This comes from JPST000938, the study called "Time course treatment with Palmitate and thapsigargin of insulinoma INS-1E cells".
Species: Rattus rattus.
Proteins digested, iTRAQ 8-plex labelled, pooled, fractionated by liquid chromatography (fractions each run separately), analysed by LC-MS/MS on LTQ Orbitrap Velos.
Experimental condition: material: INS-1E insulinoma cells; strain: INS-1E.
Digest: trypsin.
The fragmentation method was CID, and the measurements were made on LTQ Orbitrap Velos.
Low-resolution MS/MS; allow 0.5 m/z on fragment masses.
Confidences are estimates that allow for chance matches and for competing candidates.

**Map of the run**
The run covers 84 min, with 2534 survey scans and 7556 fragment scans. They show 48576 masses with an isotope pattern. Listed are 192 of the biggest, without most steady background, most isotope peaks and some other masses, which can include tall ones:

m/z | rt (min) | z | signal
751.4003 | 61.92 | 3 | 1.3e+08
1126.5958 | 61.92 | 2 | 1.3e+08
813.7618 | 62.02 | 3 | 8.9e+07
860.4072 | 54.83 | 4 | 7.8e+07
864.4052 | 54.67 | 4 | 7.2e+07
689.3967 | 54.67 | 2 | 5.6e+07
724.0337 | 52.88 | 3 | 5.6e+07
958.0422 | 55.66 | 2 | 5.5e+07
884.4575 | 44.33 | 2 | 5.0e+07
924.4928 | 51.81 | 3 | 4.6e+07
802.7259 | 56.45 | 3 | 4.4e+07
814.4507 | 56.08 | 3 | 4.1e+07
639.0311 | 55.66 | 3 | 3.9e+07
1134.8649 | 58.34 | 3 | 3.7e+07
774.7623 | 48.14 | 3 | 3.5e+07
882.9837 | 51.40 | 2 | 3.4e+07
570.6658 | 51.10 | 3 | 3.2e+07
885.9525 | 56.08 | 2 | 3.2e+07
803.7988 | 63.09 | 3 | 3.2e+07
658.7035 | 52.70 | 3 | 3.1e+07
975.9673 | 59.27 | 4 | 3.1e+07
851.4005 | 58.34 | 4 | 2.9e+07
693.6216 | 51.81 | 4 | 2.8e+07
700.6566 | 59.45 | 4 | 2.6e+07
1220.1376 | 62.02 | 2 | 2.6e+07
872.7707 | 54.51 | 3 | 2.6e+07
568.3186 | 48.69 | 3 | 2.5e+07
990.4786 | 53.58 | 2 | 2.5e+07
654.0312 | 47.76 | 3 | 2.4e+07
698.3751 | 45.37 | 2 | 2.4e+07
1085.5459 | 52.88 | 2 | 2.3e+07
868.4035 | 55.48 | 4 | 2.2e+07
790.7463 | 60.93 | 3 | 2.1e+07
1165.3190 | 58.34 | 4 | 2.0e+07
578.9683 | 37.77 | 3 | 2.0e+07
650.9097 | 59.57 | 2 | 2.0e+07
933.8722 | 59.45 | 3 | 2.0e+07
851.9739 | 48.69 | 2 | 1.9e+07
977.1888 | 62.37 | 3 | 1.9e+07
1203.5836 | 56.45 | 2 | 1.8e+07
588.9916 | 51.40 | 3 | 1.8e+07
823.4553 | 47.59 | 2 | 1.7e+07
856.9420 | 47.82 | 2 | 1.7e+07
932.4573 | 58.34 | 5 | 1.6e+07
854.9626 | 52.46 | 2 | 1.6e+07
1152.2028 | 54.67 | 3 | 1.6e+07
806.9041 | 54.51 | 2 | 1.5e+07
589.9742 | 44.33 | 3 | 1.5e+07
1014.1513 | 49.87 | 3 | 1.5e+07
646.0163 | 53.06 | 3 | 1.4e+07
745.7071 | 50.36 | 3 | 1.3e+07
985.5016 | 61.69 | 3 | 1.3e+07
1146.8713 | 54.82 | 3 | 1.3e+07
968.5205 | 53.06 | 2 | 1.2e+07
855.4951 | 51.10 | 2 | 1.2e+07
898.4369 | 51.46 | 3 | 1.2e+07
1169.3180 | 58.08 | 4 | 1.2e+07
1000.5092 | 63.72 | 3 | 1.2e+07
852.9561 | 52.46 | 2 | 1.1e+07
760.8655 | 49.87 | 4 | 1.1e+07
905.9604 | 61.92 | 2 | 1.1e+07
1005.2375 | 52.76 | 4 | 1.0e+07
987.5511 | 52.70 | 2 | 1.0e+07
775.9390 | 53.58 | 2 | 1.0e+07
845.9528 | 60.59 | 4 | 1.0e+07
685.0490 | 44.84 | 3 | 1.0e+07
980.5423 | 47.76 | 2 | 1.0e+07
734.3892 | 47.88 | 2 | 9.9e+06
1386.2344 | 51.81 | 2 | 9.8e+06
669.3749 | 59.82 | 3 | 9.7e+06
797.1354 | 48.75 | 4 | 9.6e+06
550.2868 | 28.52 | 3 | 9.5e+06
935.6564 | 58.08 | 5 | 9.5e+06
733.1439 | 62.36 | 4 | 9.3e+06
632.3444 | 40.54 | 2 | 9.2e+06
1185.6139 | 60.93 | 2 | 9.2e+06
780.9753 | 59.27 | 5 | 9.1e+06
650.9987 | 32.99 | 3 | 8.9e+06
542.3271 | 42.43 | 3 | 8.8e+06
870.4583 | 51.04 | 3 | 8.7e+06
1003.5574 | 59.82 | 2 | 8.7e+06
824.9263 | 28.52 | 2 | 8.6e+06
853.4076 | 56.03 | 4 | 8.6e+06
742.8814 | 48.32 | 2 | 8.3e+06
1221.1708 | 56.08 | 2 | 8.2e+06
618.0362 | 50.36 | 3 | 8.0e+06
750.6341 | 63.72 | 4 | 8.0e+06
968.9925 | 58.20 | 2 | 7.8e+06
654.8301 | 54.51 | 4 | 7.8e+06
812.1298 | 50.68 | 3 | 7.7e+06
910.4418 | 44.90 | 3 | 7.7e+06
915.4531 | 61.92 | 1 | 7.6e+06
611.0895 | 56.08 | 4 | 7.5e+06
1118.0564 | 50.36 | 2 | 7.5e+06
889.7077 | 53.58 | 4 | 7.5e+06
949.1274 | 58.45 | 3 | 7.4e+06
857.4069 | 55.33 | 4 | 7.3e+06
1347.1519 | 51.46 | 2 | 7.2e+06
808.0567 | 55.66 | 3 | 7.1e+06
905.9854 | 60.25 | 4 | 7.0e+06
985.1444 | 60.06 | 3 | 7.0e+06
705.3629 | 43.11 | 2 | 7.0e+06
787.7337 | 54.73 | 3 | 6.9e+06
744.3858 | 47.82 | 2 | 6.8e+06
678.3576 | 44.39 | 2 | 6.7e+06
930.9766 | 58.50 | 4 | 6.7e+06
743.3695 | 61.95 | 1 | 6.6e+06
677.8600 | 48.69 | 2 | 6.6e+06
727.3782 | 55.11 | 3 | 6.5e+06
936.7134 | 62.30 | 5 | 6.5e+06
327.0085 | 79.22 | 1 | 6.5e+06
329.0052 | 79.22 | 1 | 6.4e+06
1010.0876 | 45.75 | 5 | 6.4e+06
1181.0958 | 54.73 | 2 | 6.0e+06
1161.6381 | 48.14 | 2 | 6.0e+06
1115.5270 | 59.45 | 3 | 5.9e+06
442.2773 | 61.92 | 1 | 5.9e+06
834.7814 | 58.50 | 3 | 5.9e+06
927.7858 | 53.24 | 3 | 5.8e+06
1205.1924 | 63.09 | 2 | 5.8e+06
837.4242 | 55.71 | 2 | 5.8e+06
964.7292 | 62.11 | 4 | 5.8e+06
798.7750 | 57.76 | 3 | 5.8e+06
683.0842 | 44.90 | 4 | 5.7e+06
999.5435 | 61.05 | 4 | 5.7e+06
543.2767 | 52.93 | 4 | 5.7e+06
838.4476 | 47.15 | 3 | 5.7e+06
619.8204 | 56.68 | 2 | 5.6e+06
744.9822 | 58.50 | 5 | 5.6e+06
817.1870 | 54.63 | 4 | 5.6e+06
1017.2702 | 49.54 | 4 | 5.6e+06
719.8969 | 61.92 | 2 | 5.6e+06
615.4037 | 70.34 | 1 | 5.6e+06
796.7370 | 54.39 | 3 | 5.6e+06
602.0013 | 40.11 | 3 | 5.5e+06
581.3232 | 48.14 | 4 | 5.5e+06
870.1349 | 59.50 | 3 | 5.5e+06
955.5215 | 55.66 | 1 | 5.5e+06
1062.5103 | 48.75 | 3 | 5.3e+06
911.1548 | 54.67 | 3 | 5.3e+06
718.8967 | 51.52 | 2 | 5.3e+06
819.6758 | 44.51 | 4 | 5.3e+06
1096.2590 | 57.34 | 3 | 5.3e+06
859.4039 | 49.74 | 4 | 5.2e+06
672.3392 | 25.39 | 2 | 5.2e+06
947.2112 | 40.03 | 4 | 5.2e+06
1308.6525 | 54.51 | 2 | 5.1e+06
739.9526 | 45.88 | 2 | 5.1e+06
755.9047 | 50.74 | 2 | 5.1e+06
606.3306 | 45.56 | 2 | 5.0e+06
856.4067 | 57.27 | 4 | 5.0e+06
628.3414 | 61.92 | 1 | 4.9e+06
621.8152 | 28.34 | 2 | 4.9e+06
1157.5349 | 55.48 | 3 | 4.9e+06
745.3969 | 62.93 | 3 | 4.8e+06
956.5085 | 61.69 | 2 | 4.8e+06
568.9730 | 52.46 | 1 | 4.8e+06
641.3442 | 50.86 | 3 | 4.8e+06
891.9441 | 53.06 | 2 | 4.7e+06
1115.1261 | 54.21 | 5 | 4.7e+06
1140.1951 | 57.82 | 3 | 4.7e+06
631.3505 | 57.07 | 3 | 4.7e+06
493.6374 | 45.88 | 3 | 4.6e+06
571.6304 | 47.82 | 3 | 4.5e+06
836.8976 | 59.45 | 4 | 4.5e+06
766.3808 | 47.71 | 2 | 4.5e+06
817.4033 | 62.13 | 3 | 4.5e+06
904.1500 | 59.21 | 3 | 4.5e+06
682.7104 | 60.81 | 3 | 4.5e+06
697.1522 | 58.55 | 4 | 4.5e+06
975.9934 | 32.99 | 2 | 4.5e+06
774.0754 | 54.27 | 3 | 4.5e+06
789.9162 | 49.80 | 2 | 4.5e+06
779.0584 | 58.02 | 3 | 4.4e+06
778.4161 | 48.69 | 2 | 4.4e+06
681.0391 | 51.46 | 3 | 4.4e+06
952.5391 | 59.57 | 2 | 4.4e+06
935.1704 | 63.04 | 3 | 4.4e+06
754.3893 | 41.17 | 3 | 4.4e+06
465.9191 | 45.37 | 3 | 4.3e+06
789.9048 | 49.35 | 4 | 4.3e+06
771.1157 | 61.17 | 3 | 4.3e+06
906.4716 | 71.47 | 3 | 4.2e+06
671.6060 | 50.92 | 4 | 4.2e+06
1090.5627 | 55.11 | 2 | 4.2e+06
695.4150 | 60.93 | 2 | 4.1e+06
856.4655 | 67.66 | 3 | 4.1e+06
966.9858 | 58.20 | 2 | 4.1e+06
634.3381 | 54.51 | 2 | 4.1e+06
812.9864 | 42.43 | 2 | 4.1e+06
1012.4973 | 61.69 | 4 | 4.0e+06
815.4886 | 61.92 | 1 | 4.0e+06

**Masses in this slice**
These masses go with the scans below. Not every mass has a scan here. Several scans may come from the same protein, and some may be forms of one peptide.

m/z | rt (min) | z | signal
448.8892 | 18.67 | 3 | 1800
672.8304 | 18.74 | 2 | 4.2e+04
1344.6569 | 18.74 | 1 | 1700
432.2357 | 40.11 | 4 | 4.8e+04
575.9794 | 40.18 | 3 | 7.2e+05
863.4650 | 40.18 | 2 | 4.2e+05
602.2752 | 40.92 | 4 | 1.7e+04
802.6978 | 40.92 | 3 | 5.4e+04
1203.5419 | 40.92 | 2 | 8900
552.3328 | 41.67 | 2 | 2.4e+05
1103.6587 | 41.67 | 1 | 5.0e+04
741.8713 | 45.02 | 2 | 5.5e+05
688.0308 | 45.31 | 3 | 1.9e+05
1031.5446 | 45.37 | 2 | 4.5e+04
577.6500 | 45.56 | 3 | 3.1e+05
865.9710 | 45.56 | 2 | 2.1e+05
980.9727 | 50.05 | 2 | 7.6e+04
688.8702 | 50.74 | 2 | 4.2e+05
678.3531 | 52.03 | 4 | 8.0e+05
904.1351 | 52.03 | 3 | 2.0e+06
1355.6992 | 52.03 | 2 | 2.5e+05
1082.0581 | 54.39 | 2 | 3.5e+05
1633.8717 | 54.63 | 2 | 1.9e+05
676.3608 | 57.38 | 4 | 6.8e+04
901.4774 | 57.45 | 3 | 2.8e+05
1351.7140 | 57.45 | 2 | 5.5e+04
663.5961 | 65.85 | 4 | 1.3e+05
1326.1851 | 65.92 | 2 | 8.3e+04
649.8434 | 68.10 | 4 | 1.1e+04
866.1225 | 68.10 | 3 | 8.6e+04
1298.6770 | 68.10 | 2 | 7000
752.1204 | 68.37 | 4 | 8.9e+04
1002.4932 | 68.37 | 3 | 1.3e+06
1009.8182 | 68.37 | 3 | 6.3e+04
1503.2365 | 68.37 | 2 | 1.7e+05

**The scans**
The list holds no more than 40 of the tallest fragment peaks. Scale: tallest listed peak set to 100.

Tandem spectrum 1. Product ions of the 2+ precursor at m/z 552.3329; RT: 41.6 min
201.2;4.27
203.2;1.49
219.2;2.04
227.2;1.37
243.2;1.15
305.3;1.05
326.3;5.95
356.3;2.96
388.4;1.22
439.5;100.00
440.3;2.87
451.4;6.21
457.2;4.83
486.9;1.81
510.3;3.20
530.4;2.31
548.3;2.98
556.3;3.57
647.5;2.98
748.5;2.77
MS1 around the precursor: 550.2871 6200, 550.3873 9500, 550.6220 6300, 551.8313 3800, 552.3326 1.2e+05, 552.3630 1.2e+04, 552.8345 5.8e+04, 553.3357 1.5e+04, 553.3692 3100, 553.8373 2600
Proposed peptides:
1. [Acetyl]-ALETVPK[iTRAQ8plex]: 99%
Marked peaks: y5^2 (439.5); y1 (451.4); b4 (457.2); b5 (556.3); y3 (647.5); y2 (548.3); b3 (356.3); y4 (748.5); y2-H2O (530.4); b2 (227.2)

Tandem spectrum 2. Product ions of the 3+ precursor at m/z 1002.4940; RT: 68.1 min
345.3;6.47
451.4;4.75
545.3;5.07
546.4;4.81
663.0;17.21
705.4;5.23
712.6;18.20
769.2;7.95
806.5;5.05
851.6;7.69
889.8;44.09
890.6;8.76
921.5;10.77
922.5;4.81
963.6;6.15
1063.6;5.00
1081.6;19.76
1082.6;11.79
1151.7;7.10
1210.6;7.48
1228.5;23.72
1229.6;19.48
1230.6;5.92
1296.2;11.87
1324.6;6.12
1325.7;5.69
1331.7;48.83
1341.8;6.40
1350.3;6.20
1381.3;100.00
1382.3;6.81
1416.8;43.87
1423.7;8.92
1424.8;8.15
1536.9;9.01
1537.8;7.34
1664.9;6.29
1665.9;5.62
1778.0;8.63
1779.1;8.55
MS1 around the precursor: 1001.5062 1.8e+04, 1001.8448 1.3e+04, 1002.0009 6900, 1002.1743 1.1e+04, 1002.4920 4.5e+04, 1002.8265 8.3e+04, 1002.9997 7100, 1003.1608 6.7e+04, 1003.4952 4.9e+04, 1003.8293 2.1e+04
Proposed peptides:
1. [iTRAQ8plex]-LQTGFTENEVLQIFC[Carbamidomethyl]DTC[Carbamidomethyl]EAVAR: 99%
Marked peaks: b13^2 (889.8); y10 (1228.5); y9 (1081.6); y10+i (1229.6); b10^2 (712.6); b9^2 or y11-NH3^2 (663.0); y9+i (1082.6); y8 (921.5); b11 (1536.9); b10 (1423.7); b13 (1778.0); b13+i (1779.1); b10+i (1424.8); b11^2 (769.2); b5 (851.6); y10-H2O (1210.6); b11+i (1537.8); y3 (345.3); y11 (1341.8); b12 (1664.9); b12+i (1665.9); y6 (705.4); y5 (545.3); y7 (806.5); y8+i (922.5)

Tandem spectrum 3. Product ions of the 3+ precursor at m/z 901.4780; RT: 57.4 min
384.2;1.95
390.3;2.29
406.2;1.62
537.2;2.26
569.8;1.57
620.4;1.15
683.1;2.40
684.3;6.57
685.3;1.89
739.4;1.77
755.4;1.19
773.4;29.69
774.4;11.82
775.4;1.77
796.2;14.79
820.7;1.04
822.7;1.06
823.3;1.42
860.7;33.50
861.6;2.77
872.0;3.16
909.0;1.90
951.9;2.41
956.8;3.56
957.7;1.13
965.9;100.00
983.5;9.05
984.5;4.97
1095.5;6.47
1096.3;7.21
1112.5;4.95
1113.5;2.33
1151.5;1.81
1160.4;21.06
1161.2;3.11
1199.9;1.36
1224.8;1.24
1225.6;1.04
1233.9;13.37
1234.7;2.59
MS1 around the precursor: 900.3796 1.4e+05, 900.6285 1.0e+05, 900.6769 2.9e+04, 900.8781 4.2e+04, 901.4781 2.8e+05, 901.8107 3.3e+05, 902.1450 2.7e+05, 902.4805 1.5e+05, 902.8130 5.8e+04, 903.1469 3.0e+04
Proposed peptides:
1. [iTRAQ8plex]-TNGK[iTRAQ8plex]EPELLEPIPYEFM[Oxidation]A: 99%
Marked peaks: b12^2 (965.9); b10^2 (860.7); y6 (773.4); b15^2 (1160.4); b9^2 (796.2); b16^2 (1233.9); y6+i (774.4); y8 (983.5); y8+i (984.5); y9 (1112.5); b12-H2O^2 (956.8); b7^2 (683.1); y9+i (1113.5)

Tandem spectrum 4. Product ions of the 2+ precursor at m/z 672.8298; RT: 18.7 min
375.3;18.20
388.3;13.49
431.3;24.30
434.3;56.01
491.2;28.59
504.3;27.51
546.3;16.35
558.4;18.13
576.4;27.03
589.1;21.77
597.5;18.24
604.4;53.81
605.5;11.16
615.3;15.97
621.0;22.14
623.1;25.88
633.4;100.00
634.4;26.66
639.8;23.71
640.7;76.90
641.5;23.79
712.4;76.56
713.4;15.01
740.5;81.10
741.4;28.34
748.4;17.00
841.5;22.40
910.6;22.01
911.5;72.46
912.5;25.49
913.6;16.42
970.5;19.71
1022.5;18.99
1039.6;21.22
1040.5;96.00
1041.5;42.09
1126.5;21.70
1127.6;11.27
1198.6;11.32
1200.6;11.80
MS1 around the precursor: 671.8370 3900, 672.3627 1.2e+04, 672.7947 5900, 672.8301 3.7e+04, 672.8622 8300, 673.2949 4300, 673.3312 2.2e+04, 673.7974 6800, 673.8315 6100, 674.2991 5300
Proposed peptides:
1. [iTRAQ8plex]-EYDEETVR: 99%
Marked peaks: y5 (633.4); b3 (712.4); y7 (911.5); b1 (434.3); y4 (504.3); y5+i (634.4); y7+i (912.5); b4 (841.5); b5 (970.5); b2 (597.5); y3 (375.3); y6 (748.4); b3+i (713.4)

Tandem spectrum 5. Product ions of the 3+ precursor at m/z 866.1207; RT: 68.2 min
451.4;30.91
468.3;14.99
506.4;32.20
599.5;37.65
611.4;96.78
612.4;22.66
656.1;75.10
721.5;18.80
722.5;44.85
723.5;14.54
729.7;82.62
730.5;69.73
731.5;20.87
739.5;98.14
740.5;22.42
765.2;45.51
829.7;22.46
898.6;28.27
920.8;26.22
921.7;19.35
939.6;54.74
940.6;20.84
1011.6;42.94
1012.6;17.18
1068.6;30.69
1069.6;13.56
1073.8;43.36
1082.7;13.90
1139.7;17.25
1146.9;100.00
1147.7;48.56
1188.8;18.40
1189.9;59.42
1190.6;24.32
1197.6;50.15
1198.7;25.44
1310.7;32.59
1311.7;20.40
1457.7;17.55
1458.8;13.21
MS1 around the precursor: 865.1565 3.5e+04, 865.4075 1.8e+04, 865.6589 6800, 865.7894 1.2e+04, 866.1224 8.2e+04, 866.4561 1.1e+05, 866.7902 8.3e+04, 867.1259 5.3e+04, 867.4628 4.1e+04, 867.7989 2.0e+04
Proposed peptides:
1. [iTRAQ8plex]-DFYPAIADLFAESLQC[Carbamidomethyl]K[iTRAQ8plex]: 99%
Marked peaks: y3 (739.5); y2 (611.4); b10^2 (729.7); b9^2 (656.1); y5 (939.6); b8 (1197.6); b11^2 (765.2); y3-NH3 (722.5); b16^2 (1073.8); b6 (1011.6); b8^2 (599.5); b9 (1310.7); y1 (451.4); y6 (1068.6); b5 (898.6); b14-H2O^2 (920.8); b8+i (1198.7); y2+i (612.4); b12^2 (829.7); y3+i (740.5); y5+i (940.6); b9+i (1311.7); y3-H2O (721.5); b10 (1457.7); y7 (1139.7); b6+i (1012.6); y3-NH3+i (723.5); b7 (1082.7); y6+i (1069.6); b10+i (1458.8)

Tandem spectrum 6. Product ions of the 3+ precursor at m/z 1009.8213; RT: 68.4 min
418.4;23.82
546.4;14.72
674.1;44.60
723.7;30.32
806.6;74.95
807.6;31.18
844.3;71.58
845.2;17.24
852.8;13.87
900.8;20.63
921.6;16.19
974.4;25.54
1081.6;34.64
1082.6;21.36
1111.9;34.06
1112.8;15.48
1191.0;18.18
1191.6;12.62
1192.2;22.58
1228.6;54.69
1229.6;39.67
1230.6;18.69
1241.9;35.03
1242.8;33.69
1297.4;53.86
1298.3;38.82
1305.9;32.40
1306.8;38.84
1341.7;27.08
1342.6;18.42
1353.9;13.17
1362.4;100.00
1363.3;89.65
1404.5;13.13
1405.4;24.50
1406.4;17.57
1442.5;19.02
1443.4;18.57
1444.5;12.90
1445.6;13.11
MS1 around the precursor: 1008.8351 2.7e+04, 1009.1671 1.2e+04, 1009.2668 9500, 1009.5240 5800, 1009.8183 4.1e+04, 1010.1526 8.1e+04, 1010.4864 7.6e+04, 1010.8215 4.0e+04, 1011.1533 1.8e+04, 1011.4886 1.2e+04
Proposed peptides: unassigned

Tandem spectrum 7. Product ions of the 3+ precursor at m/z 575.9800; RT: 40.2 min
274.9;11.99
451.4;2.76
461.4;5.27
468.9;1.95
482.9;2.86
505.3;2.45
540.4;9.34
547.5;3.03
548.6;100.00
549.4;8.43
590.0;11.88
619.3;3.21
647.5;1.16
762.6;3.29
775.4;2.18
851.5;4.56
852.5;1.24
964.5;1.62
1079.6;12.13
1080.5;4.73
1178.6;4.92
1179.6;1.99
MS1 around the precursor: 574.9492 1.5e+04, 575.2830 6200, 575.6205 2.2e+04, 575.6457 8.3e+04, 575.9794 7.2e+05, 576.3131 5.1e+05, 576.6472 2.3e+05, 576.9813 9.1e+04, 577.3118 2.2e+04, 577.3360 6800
Proposed peptides:
1. [iTRAQ8plex]-GVDC[Carbamidomethyl]DIDVPK[iTRAQ8plex]: 99%
Marked peaks: y2 (548.6); b7 (1079.6); y2^2 (274.9); b8^2 (590.0); b7^2 (540.4); b2 (461.4); b8 (1178.6); b7+i (1080.5); b5 (851.5); y4 (762.6); b6^2 (482.9); y1 (451.4); b8+i (1179.6); b6 (964.5); b5+i (852.5); y3 (647.5)

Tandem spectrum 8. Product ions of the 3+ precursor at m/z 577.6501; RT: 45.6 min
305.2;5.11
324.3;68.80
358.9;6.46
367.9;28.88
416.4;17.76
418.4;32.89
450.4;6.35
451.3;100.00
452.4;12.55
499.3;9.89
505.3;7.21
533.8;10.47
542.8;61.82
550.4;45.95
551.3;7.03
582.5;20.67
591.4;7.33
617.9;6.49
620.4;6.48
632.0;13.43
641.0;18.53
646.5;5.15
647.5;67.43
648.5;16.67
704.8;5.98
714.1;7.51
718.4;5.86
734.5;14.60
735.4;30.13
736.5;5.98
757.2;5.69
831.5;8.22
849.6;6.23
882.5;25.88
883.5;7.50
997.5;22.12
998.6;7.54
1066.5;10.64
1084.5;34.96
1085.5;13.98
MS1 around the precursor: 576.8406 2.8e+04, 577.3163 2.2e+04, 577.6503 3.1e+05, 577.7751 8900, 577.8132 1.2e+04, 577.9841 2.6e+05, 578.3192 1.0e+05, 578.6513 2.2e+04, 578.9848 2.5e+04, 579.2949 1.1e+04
Proposed peptides:
1. [iTRAQ8plex]-LSDDFDSPVK[iTRAQ8plex]: 99%
Marked peaks: y1 (451.3); y3^2 (324.3); y3 (647.5); b7^2 (542.8); y2 (550.4); b7 (1084.5); b1 (418.4); b4 (735.4); y4^2 (367.9); b5 (882.5); b6 (997.5); b8-H2O^2 (582.5); b9^2 (641.0); y5-H2O^2 (416.4); y3+i (648.5); y4 (734.5); b7+i (1085.5); b9-H2O^2 (632.0); y1+i (452.4); b7-H2O (1066.5); b7-H2O^2 (533.8); y5-H2O (831.5); b6+i (998.6); b5+i (883.5); b8^2 (591.4); b2 (505.3); y2+i (551.3); b3 (620.4); y5 (849.6); b4+i (736.5)

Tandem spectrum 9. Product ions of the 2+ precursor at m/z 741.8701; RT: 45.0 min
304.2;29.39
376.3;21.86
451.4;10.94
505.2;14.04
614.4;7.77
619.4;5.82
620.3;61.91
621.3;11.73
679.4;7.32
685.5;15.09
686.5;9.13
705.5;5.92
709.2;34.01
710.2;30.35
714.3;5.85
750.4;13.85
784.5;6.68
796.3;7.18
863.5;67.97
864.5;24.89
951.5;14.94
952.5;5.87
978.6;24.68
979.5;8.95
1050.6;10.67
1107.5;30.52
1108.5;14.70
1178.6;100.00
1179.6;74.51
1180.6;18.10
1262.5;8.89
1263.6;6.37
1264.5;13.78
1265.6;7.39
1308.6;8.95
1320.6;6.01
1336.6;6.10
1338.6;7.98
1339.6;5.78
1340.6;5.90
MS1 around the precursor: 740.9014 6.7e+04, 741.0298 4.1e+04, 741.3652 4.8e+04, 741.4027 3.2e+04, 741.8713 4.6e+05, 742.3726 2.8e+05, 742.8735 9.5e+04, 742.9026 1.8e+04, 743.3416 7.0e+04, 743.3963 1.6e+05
Proposed peptides:
1. [iTRAQ8plex]-AEDLW[Dioxidation]VEER: 90%
Marked peaks: y6 (863.5); b3 (620.3); y8 (1107.5); y2 (304.2); y6+i (864.5); y7 (978.6); b1 (376.3); b5 (951.5); y8+i (1108.5); b2 (505.2); y5 (750.4); b3+i (621.3); b6 (1050.6); y7+i (979.5); b8 (1308.6); a4 (705.5); b5+i (952.5)

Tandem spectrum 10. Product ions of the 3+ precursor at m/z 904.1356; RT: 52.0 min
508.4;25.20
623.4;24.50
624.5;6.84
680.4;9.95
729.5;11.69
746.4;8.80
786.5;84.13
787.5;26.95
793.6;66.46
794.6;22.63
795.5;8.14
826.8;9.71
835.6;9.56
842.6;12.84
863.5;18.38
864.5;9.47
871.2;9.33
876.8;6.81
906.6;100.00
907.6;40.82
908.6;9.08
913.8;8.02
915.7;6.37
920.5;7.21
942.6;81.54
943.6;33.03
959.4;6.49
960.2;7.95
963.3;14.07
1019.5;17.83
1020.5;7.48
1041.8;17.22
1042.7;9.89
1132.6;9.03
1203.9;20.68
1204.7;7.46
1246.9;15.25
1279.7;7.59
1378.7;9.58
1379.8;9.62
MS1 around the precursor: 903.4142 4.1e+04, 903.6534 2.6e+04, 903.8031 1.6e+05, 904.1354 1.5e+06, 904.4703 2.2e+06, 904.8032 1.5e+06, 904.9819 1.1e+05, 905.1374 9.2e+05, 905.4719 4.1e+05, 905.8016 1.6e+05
Proposed peptides:
1. [iTRAQ8plex]-EQLMSQEERSFQEYLGK[iTRAQ8plex]: 90%
Marked peaks: y2 (508.4); y6 (1041.8); y6+i (1042.7); b11^2 (835.6); b7-H2O (1132.6); y5 (913.8); b8 (1279.7)

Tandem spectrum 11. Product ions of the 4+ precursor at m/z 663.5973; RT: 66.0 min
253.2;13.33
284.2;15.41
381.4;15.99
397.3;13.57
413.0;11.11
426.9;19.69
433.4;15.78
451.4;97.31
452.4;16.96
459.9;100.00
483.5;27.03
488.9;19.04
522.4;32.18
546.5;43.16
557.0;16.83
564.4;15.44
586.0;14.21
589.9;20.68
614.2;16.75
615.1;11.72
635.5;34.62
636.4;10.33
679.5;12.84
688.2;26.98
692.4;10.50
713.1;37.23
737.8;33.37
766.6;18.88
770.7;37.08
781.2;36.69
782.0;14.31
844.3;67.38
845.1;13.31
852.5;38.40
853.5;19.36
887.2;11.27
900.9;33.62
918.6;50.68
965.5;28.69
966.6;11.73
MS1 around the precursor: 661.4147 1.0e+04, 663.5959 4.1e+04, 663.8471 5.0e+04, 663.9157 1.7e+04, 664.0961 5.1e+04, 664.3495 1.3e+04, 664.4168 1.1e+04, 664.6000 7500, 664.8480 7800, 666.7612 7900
Proposed peptides:
1. [iTRAQ8plex]-QC[Carbamidomethyl]C[Carbamidomethyl]VLFDFVSDPLSDLK[iTRAQ8plex]: 99%
Marked peaks: y1 (451.4); y12^2 (844.3); y2-H2O or y7^2 (546.5); b4 (852.5); y10^2 (713.1); y11^2 (770.7); b10^2 (781.2); y13^2 (900.9); b9^2 (737.8); b5 (965.5); b5^2 (483.5); b8^2 (688.2); y8^2 (589.9); b4+i (853.5); y6^2 (488.9); y4 (766.6); y1+i (452.4); b1 (433.4); y2 (564.4); y3 (679.5); b5+i (966.6); b12^2 (887.2)

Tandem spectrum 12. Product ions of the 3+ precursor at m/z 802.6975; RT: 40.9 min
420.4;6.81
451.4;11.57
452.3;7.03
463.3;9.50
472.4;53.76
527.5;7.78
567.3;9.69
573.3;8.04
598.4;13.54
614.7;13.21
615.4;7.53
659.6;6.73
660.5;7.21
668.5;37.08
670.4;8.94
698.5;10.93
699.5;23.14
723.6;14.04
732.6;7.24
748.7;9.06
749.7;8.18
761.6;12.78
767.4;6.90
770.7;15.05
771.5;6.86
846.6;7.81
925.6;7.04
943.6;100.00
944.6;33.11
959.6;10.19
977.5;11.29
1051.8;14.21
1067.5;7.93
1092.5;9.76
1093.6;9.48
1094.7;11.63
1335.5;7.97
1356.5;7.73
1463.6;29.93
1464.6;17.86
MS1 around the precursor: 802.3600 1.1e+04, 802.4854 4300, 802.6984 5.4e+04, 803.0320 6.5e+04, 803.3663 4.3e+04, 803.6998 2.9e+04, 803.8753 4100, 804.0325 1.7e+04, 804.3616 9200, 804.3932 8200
Proposed peptides:
1. [iTRAQ8plex]-DM[Dioxidation]C[Carbamidomethyl]SFDNEQPFTM[Oxidation]K[iTRAQ8plex]: 85%
2. something unlisted: 15%
Marked peaks: y5 (943.6); y5^2 (472.4); b8^2 (668.5); y5+i (944.6); b9 (1463.6); y3 (699.5); b9+i (1464.6); b9-H2O^2 (723.6); y2 (598.4); y1 (451.4); b5 (977.5); b5-H2O (959.6); b6 (1092.5); b8 (1335.5); y4 (846.6); b9^2 (732.6); y5-H2O (925.6); b1 (420.4)

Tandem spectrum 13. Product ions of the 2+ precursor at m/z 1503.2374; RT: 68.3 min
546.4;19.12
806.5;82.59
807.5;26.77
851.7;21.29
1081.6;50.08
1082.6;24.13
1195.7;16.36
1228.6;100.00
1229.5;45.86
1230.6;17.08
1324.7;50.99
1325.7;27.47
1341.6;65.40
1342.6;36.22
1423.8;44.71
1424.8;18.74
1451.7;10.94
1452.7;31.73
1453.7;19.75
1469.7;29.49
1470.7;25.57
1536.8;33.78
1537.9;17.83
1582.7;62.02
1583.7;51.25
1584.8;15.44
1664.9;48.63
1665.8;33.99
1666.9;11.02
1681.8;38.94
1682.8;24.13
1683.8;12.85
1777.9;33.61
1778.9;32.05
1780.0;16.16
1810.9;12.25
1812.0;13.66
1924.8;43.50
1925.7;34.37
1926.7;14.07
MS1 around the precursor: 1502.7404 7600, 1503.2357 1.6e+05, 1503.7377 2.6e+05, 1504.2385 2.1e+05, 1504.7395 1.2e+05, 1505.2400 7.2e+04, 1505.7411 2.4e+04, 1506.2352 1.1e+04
The same neutral mass as scan 2, at another charge and at about the same time. The peaks in common include scan 2's b5, b10, b11, b12, b13, y7, y10 and y11.
Proposed peptides:
1. [iTRAQ8plex]-LQTGFTENEVLQIFC[Carbamidomethyl]DTC[Carbamidomethyl]EAVAR: 99%
Marked peaks: y10 (1228.6); y7 (806.5); y11 (1341.6); y13 (1582.7); y13+i (1583.7); b9 (1324.7); b7 (1081.6); b12 (1664.9); y10+i (1229.5); b10 (1423.8); y16 (1924.8); y14 (1681.8); y11+i (1342.6); y16+i (1925.7); b12+i (1665.8); b11 (1536.8); b13 (1777.9); b13+i (1778.9); y12-NH3 (1452.7); y12 (1469.7); b9+i (1325.7); y7+i (807.5); y12+i (1470.7); b7+i (1082.6); y14+i (1682.8); b5 (851.7); y12-NH3+i (1453.7); b2 (546.4); b10+i (1424.8); b11+i (1537.9); b8 (1195.7); y15+i (1812.0); y15 (1810.9); y12-H2O (1451.7)

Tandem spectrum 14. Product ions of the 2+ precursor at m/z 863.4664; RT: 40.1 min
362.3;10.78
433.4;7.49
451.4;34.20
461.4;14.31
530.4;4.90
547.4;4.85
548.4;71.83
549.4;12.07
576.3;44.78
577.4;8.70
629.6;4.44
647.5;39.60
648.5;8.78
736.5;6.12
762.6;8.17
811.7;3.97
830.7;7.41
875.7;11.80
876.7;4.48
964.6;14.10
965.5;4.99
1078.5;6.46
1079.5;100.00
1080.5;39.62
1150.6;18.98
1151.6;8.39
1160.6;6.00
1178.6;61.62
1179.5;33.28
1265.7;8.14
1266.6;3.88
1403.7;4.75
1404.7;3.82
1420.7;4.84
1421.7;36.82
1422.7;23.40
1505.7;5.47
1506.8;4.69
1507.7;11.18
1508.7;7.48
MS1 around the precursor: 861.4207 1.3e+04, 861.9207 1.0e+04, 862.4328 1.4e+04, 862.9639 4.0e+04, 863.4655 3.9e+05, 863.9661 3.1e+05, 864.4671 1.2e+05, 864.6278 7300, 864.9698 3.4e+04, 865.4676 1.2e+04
Same neutral mass as scan 7, in a different charge state and at about the same time. Shared peaks include scan 7's b2, b6, b7, b8, y1, y3 and y4.
Proposed peptides:
1. [iTRAQ8plex]-GVDC[Carbamidomethyl]DIDVPK[iTRAQ8plex]: 99%
Marked peaks: b7 (1079.5); y2 or a3 (548.4); b8 (1178.6); b3 (576.3); b7+i (1080.5); y3 (647.5); y1 (451.4); b8+i (1179.5); y7 (1150.6); b2 (461.4); b6 (964.6); y5 (875.7); b1 (362.3); y3+i (648.5); b3+i (577.4); y7+i (1151.6); y4 (762.6); y8 (1265.7); b4 (736.5); b8-H2O (1160.6); b6+i (965.5); y2-H2O (530.4); y5+i (876.7); y3-H2O (629.6); y8+i (1266.6)

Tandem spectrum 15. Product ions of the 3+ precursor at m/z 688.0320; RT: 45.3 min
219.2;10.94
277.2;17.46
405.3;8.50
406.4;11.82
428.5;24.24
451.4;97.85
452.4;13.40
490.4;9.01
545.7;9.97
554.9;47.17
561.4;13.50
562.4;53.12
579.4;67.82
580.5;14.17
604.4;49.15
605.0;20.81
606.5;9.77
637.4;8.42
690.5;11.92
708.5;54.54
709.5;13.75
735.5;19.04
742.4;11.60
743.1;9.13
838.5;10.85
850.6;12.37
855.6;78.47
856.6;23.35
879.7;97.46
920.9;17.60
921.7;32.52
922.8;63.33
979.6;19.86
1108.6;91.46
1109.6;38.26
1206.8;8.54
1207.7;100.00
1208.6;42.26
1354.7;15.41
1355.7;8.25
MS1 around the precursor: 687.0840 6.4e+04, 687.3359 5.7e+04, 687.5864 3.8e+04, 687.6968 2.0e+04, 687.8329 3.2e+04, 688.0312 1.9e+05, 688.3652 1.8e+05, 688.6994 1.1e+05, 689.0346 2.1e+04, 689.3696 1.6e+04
Proposed peptides:
1. [iTRAQ8plex]-TSLEDEEVFEQK[iTRAQ8plex]: 99%
Marked peaks: b8 (1207.7); y1 (451.4); b7 (1108.6); y4 (855.6); y2 (579.4); y3 (708.5); y2-NH3 (562.4); b8^2 (604.4); b7^2 (554.9); b8+i (1208.6); b7+i (1109.6); y4^2 (428.5); y4+i (856.6); b6 (979.6); b4 (735.5); b9 (1354.7); y2+i (580.5); y3+i (709.5); y2-H2O (561.4); y1+i (452.4); b5 (850.6); y3-H2O (690.5); b1 (406.4); b10^2 (742.4); y4-NH3 (838.5); b3 (606.5); b6^2 (490.4); b9+i (1355.7)

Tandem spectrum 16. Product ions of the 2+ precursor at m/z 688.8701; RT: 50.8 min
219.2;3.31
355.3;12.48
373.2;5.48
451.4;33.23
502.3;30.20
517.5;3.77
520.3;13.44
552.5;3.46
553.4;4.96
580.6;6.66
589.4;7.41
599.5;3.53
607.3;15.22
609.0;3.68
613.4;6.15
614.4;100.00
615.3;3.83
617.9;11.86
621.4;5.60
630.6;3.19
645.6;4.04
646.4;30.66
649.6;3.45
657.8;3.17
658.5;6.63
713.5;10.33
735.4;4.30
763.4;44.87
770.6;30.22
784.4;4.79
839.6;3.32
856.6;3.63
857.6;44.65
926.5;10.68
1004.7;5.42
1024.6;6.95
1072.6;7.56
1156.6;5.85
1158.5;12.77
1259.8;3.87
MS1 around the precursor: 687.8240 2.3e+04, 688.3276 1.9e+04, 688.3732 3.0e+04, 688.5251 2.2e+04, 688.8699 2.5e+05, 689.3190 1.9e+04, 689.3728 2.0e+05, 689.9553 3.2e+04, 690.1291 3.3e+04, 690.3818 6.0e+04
Proposed peptides: none found

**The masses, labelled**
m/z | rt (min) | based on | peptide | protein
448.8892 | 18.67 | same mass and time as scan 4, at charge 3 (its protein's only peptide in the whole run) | [iTRAQ8plex]-EYDEETVR | Nadk2 (rests on one peptide)
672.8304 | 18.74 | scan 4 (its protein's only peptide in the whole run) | [iTRAQ8plex]-EYDEETVR | Nadk2 (rests on one peptide)
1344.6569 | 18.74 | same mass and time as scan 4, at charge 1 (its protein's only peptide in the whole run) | [iTRAQ8plex]-EYDEETVR | Nadk2 (rests on one peptide)
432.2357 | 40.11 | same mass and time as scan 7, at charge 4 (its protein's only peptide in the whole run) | [iTRAQ8plex]-GVDC[Carbamidomethyl]DIDVPK[iTRAQ8plex] | Ptpn11 (rests on one peptide)
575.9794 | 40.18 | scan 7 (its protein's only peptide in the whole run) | [iTRAQ8plex]-GVDC[Carbamidomethyl]DIDVPK[iTRAQ8plex] | Ptpn11 (rests on one peptide)
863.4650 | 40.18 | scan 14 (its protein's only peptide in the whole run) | [iTRAQ8plex]-GVDC[Carbamidomethyl]DIDVPK[iTRAQ8plex] | Ptpn11 (rests on one peptide)
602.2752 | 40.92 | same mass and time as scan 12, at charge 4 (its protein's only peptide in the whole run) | [iTRAQ8plex]-DM[Dioxidation]C[Carbamidomethyl]SFDNEQPFTM[Oxidation]K[iTRAQ8plex] | Prkci (rests on one peptide)
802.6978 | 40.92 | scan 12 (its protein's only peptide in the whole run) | [iTRAQ8plex]-DM[Dioxidation]C[Carbamidomethyl]SFDNEQPFTM[Oxidation]K[iTRAQ8plex] | Prkci (rests on one peptide)
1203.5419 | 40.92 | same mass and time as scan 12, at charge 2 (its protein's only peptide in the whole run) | [iTRAQ8plex]-DM[Dioxidation]C[Carbamidomethyl]SFDNEQPFTM[Oxidation]K[iTRAQ8plex] | Prkci (rests on one peptide)
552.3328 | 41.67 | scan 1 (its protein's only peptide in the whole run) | [Acetyl]-ALETVPK[iTRAQ8plex] | Supt4h1 (rests on one peptide)
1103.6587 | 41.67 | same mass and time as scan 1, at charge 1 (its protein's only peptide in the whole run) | [Acetyl]-ALETVPK[iTRAQ8plex] | Supt4h1 (rests on one peptide)
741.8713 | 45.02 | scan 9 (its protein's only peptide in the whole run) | [iTRAQ8plex]-AEDLW[Dioxidation]VEER | Enpp3 (rests on one peptide)
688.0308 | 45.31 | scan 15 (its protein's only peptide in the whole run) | [iTRAQ8plex]-TSLEDEEVFEQK[iTRAQ8plex] | Trmu (rests on one peptide)
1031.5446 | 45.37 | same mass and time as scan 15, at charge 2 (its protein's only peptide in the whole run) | [iTRAQ8plex]-TSLEDEEVFEQK[iTRAQ8plex] | Trmu (rests on one peptide)
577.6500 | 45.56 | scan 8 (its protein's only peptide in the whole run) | [iTRAQ8plex]-LSDDFDSPVK[iTRAQ8plex] | Rsf1 (rests on one peptide)
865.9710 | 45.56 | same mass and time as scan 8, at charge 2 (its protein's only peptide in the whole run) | [iTRAQ8plex]-LSDDFDSPVK[iTRAQ8plex] | Rsf1 (rests on one peptide)
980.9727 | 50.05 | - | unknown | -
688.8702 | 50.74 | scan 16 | unknown | -
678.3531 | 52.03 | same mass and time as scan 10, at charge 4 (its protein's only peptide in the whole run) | [iTRAQ8plex]-EQLMSQEERSFQEYLGK[iTRAQ8plex] | Gnl1 (rests on one peptide)
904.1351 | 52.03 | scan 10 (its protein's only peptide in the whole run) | [iTRAQ8plex]-EQLMSQEERSFQEYLGK[iTRAQ8plex] | Gnl1 (rests on one peptide)
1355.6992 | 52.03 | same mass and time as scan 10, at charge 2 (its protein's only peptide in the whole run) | [iTRAQ8plex]-EQLMSQEERSFQEYLGK[iTRAQ8plex] | Gnl1 (rests on one peptide)
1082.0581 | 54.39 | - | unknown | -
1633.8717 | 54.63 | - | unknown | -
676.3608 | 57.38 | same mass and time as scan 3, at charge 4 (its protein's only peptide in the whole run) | [iTRAQ8plex]-TNGK[iTRAQ8plex]EPELLEPIPYEFM[Oxidation]A | Rpl21 (rests on one peptide)
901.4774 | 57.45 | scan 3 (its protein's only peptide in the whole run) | [iTRAQ8plex]-TNGK[iTRAQ8plex]EPELLEPIPYEFM[Oxidation]A | Rpl21 (rests on one peptide)
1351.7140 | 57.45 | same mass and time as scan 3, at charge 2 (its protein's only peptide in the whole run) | [iTRAQ8plex]-TNGK[iTRAQ8plex]EPELLEPIPYEFM[Oxidation]A | Rpl21 (rests on one peptide)
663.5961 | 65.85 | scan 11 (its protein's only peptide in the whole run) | [iTRAQ8plex]-QC[Carbamidomethyl]C[Carbamidomethyl]VLFDFVSDPLSDLK[iTRAQ8plex] | Ppp2r5d (rests on one peptide)
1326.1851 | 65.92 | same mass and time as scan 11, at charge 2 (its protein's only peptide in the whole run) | [iTRAQ8plex]-QC[Carbamidomethyl]C[Carbamidomethyl]VLFDFVSDPLSDLK[iTRAQ8plex] | Ppp2r5d (rests on one peptide)
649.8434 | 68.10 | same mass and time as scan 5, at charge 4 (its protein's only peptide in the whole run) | [iTRAQ8plex]-DFYPAIADLFAESLQC[Carbamidomethyl]K[iTRAQ8plex] | P3h4 (rests on one peptide)
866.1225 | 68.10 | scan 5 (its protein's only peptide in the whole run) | [iTRAQ8plex]-DFYPAIADLFAESLQC[Carbamidomethyl]K[iTRAQ8plex] | P3h4 (rests on one peptide)
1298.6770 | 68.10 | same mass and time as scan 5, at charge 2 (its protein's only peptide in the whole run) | [iTRAQ8plex]-DFYPAIADLFAESLQC[Carbamidomethyl]K[iTRAQ8plex] | P3h4 (rests on one peptide)
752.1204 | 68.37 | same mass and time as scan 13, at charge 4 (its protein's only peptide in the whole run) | [iTRAQ8plex]-LQTGFTENEVLQIFC[Carbamidomethyl]DTC[Carbamidomethyl]EAVAR | Aak1 (rests on one peptide)
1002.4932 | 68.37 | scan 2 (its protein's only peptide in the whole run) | [iTRAQ8plex]-LQTGFTENEVLQIFC[Carbamidomethyl]DTC[Carbamidomethyl]EAVAR | Aak1 (rests on one peptide)
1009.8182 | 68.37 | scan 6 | unknown | -
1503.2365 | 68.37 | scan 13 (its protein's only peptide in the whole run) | [iTRAQ8plex]-LQTGFTENEVLQIFC[Carbamidomethyl]DTC[Carbamidomethyl]EAVAR | Aak1 (rests on one peptide)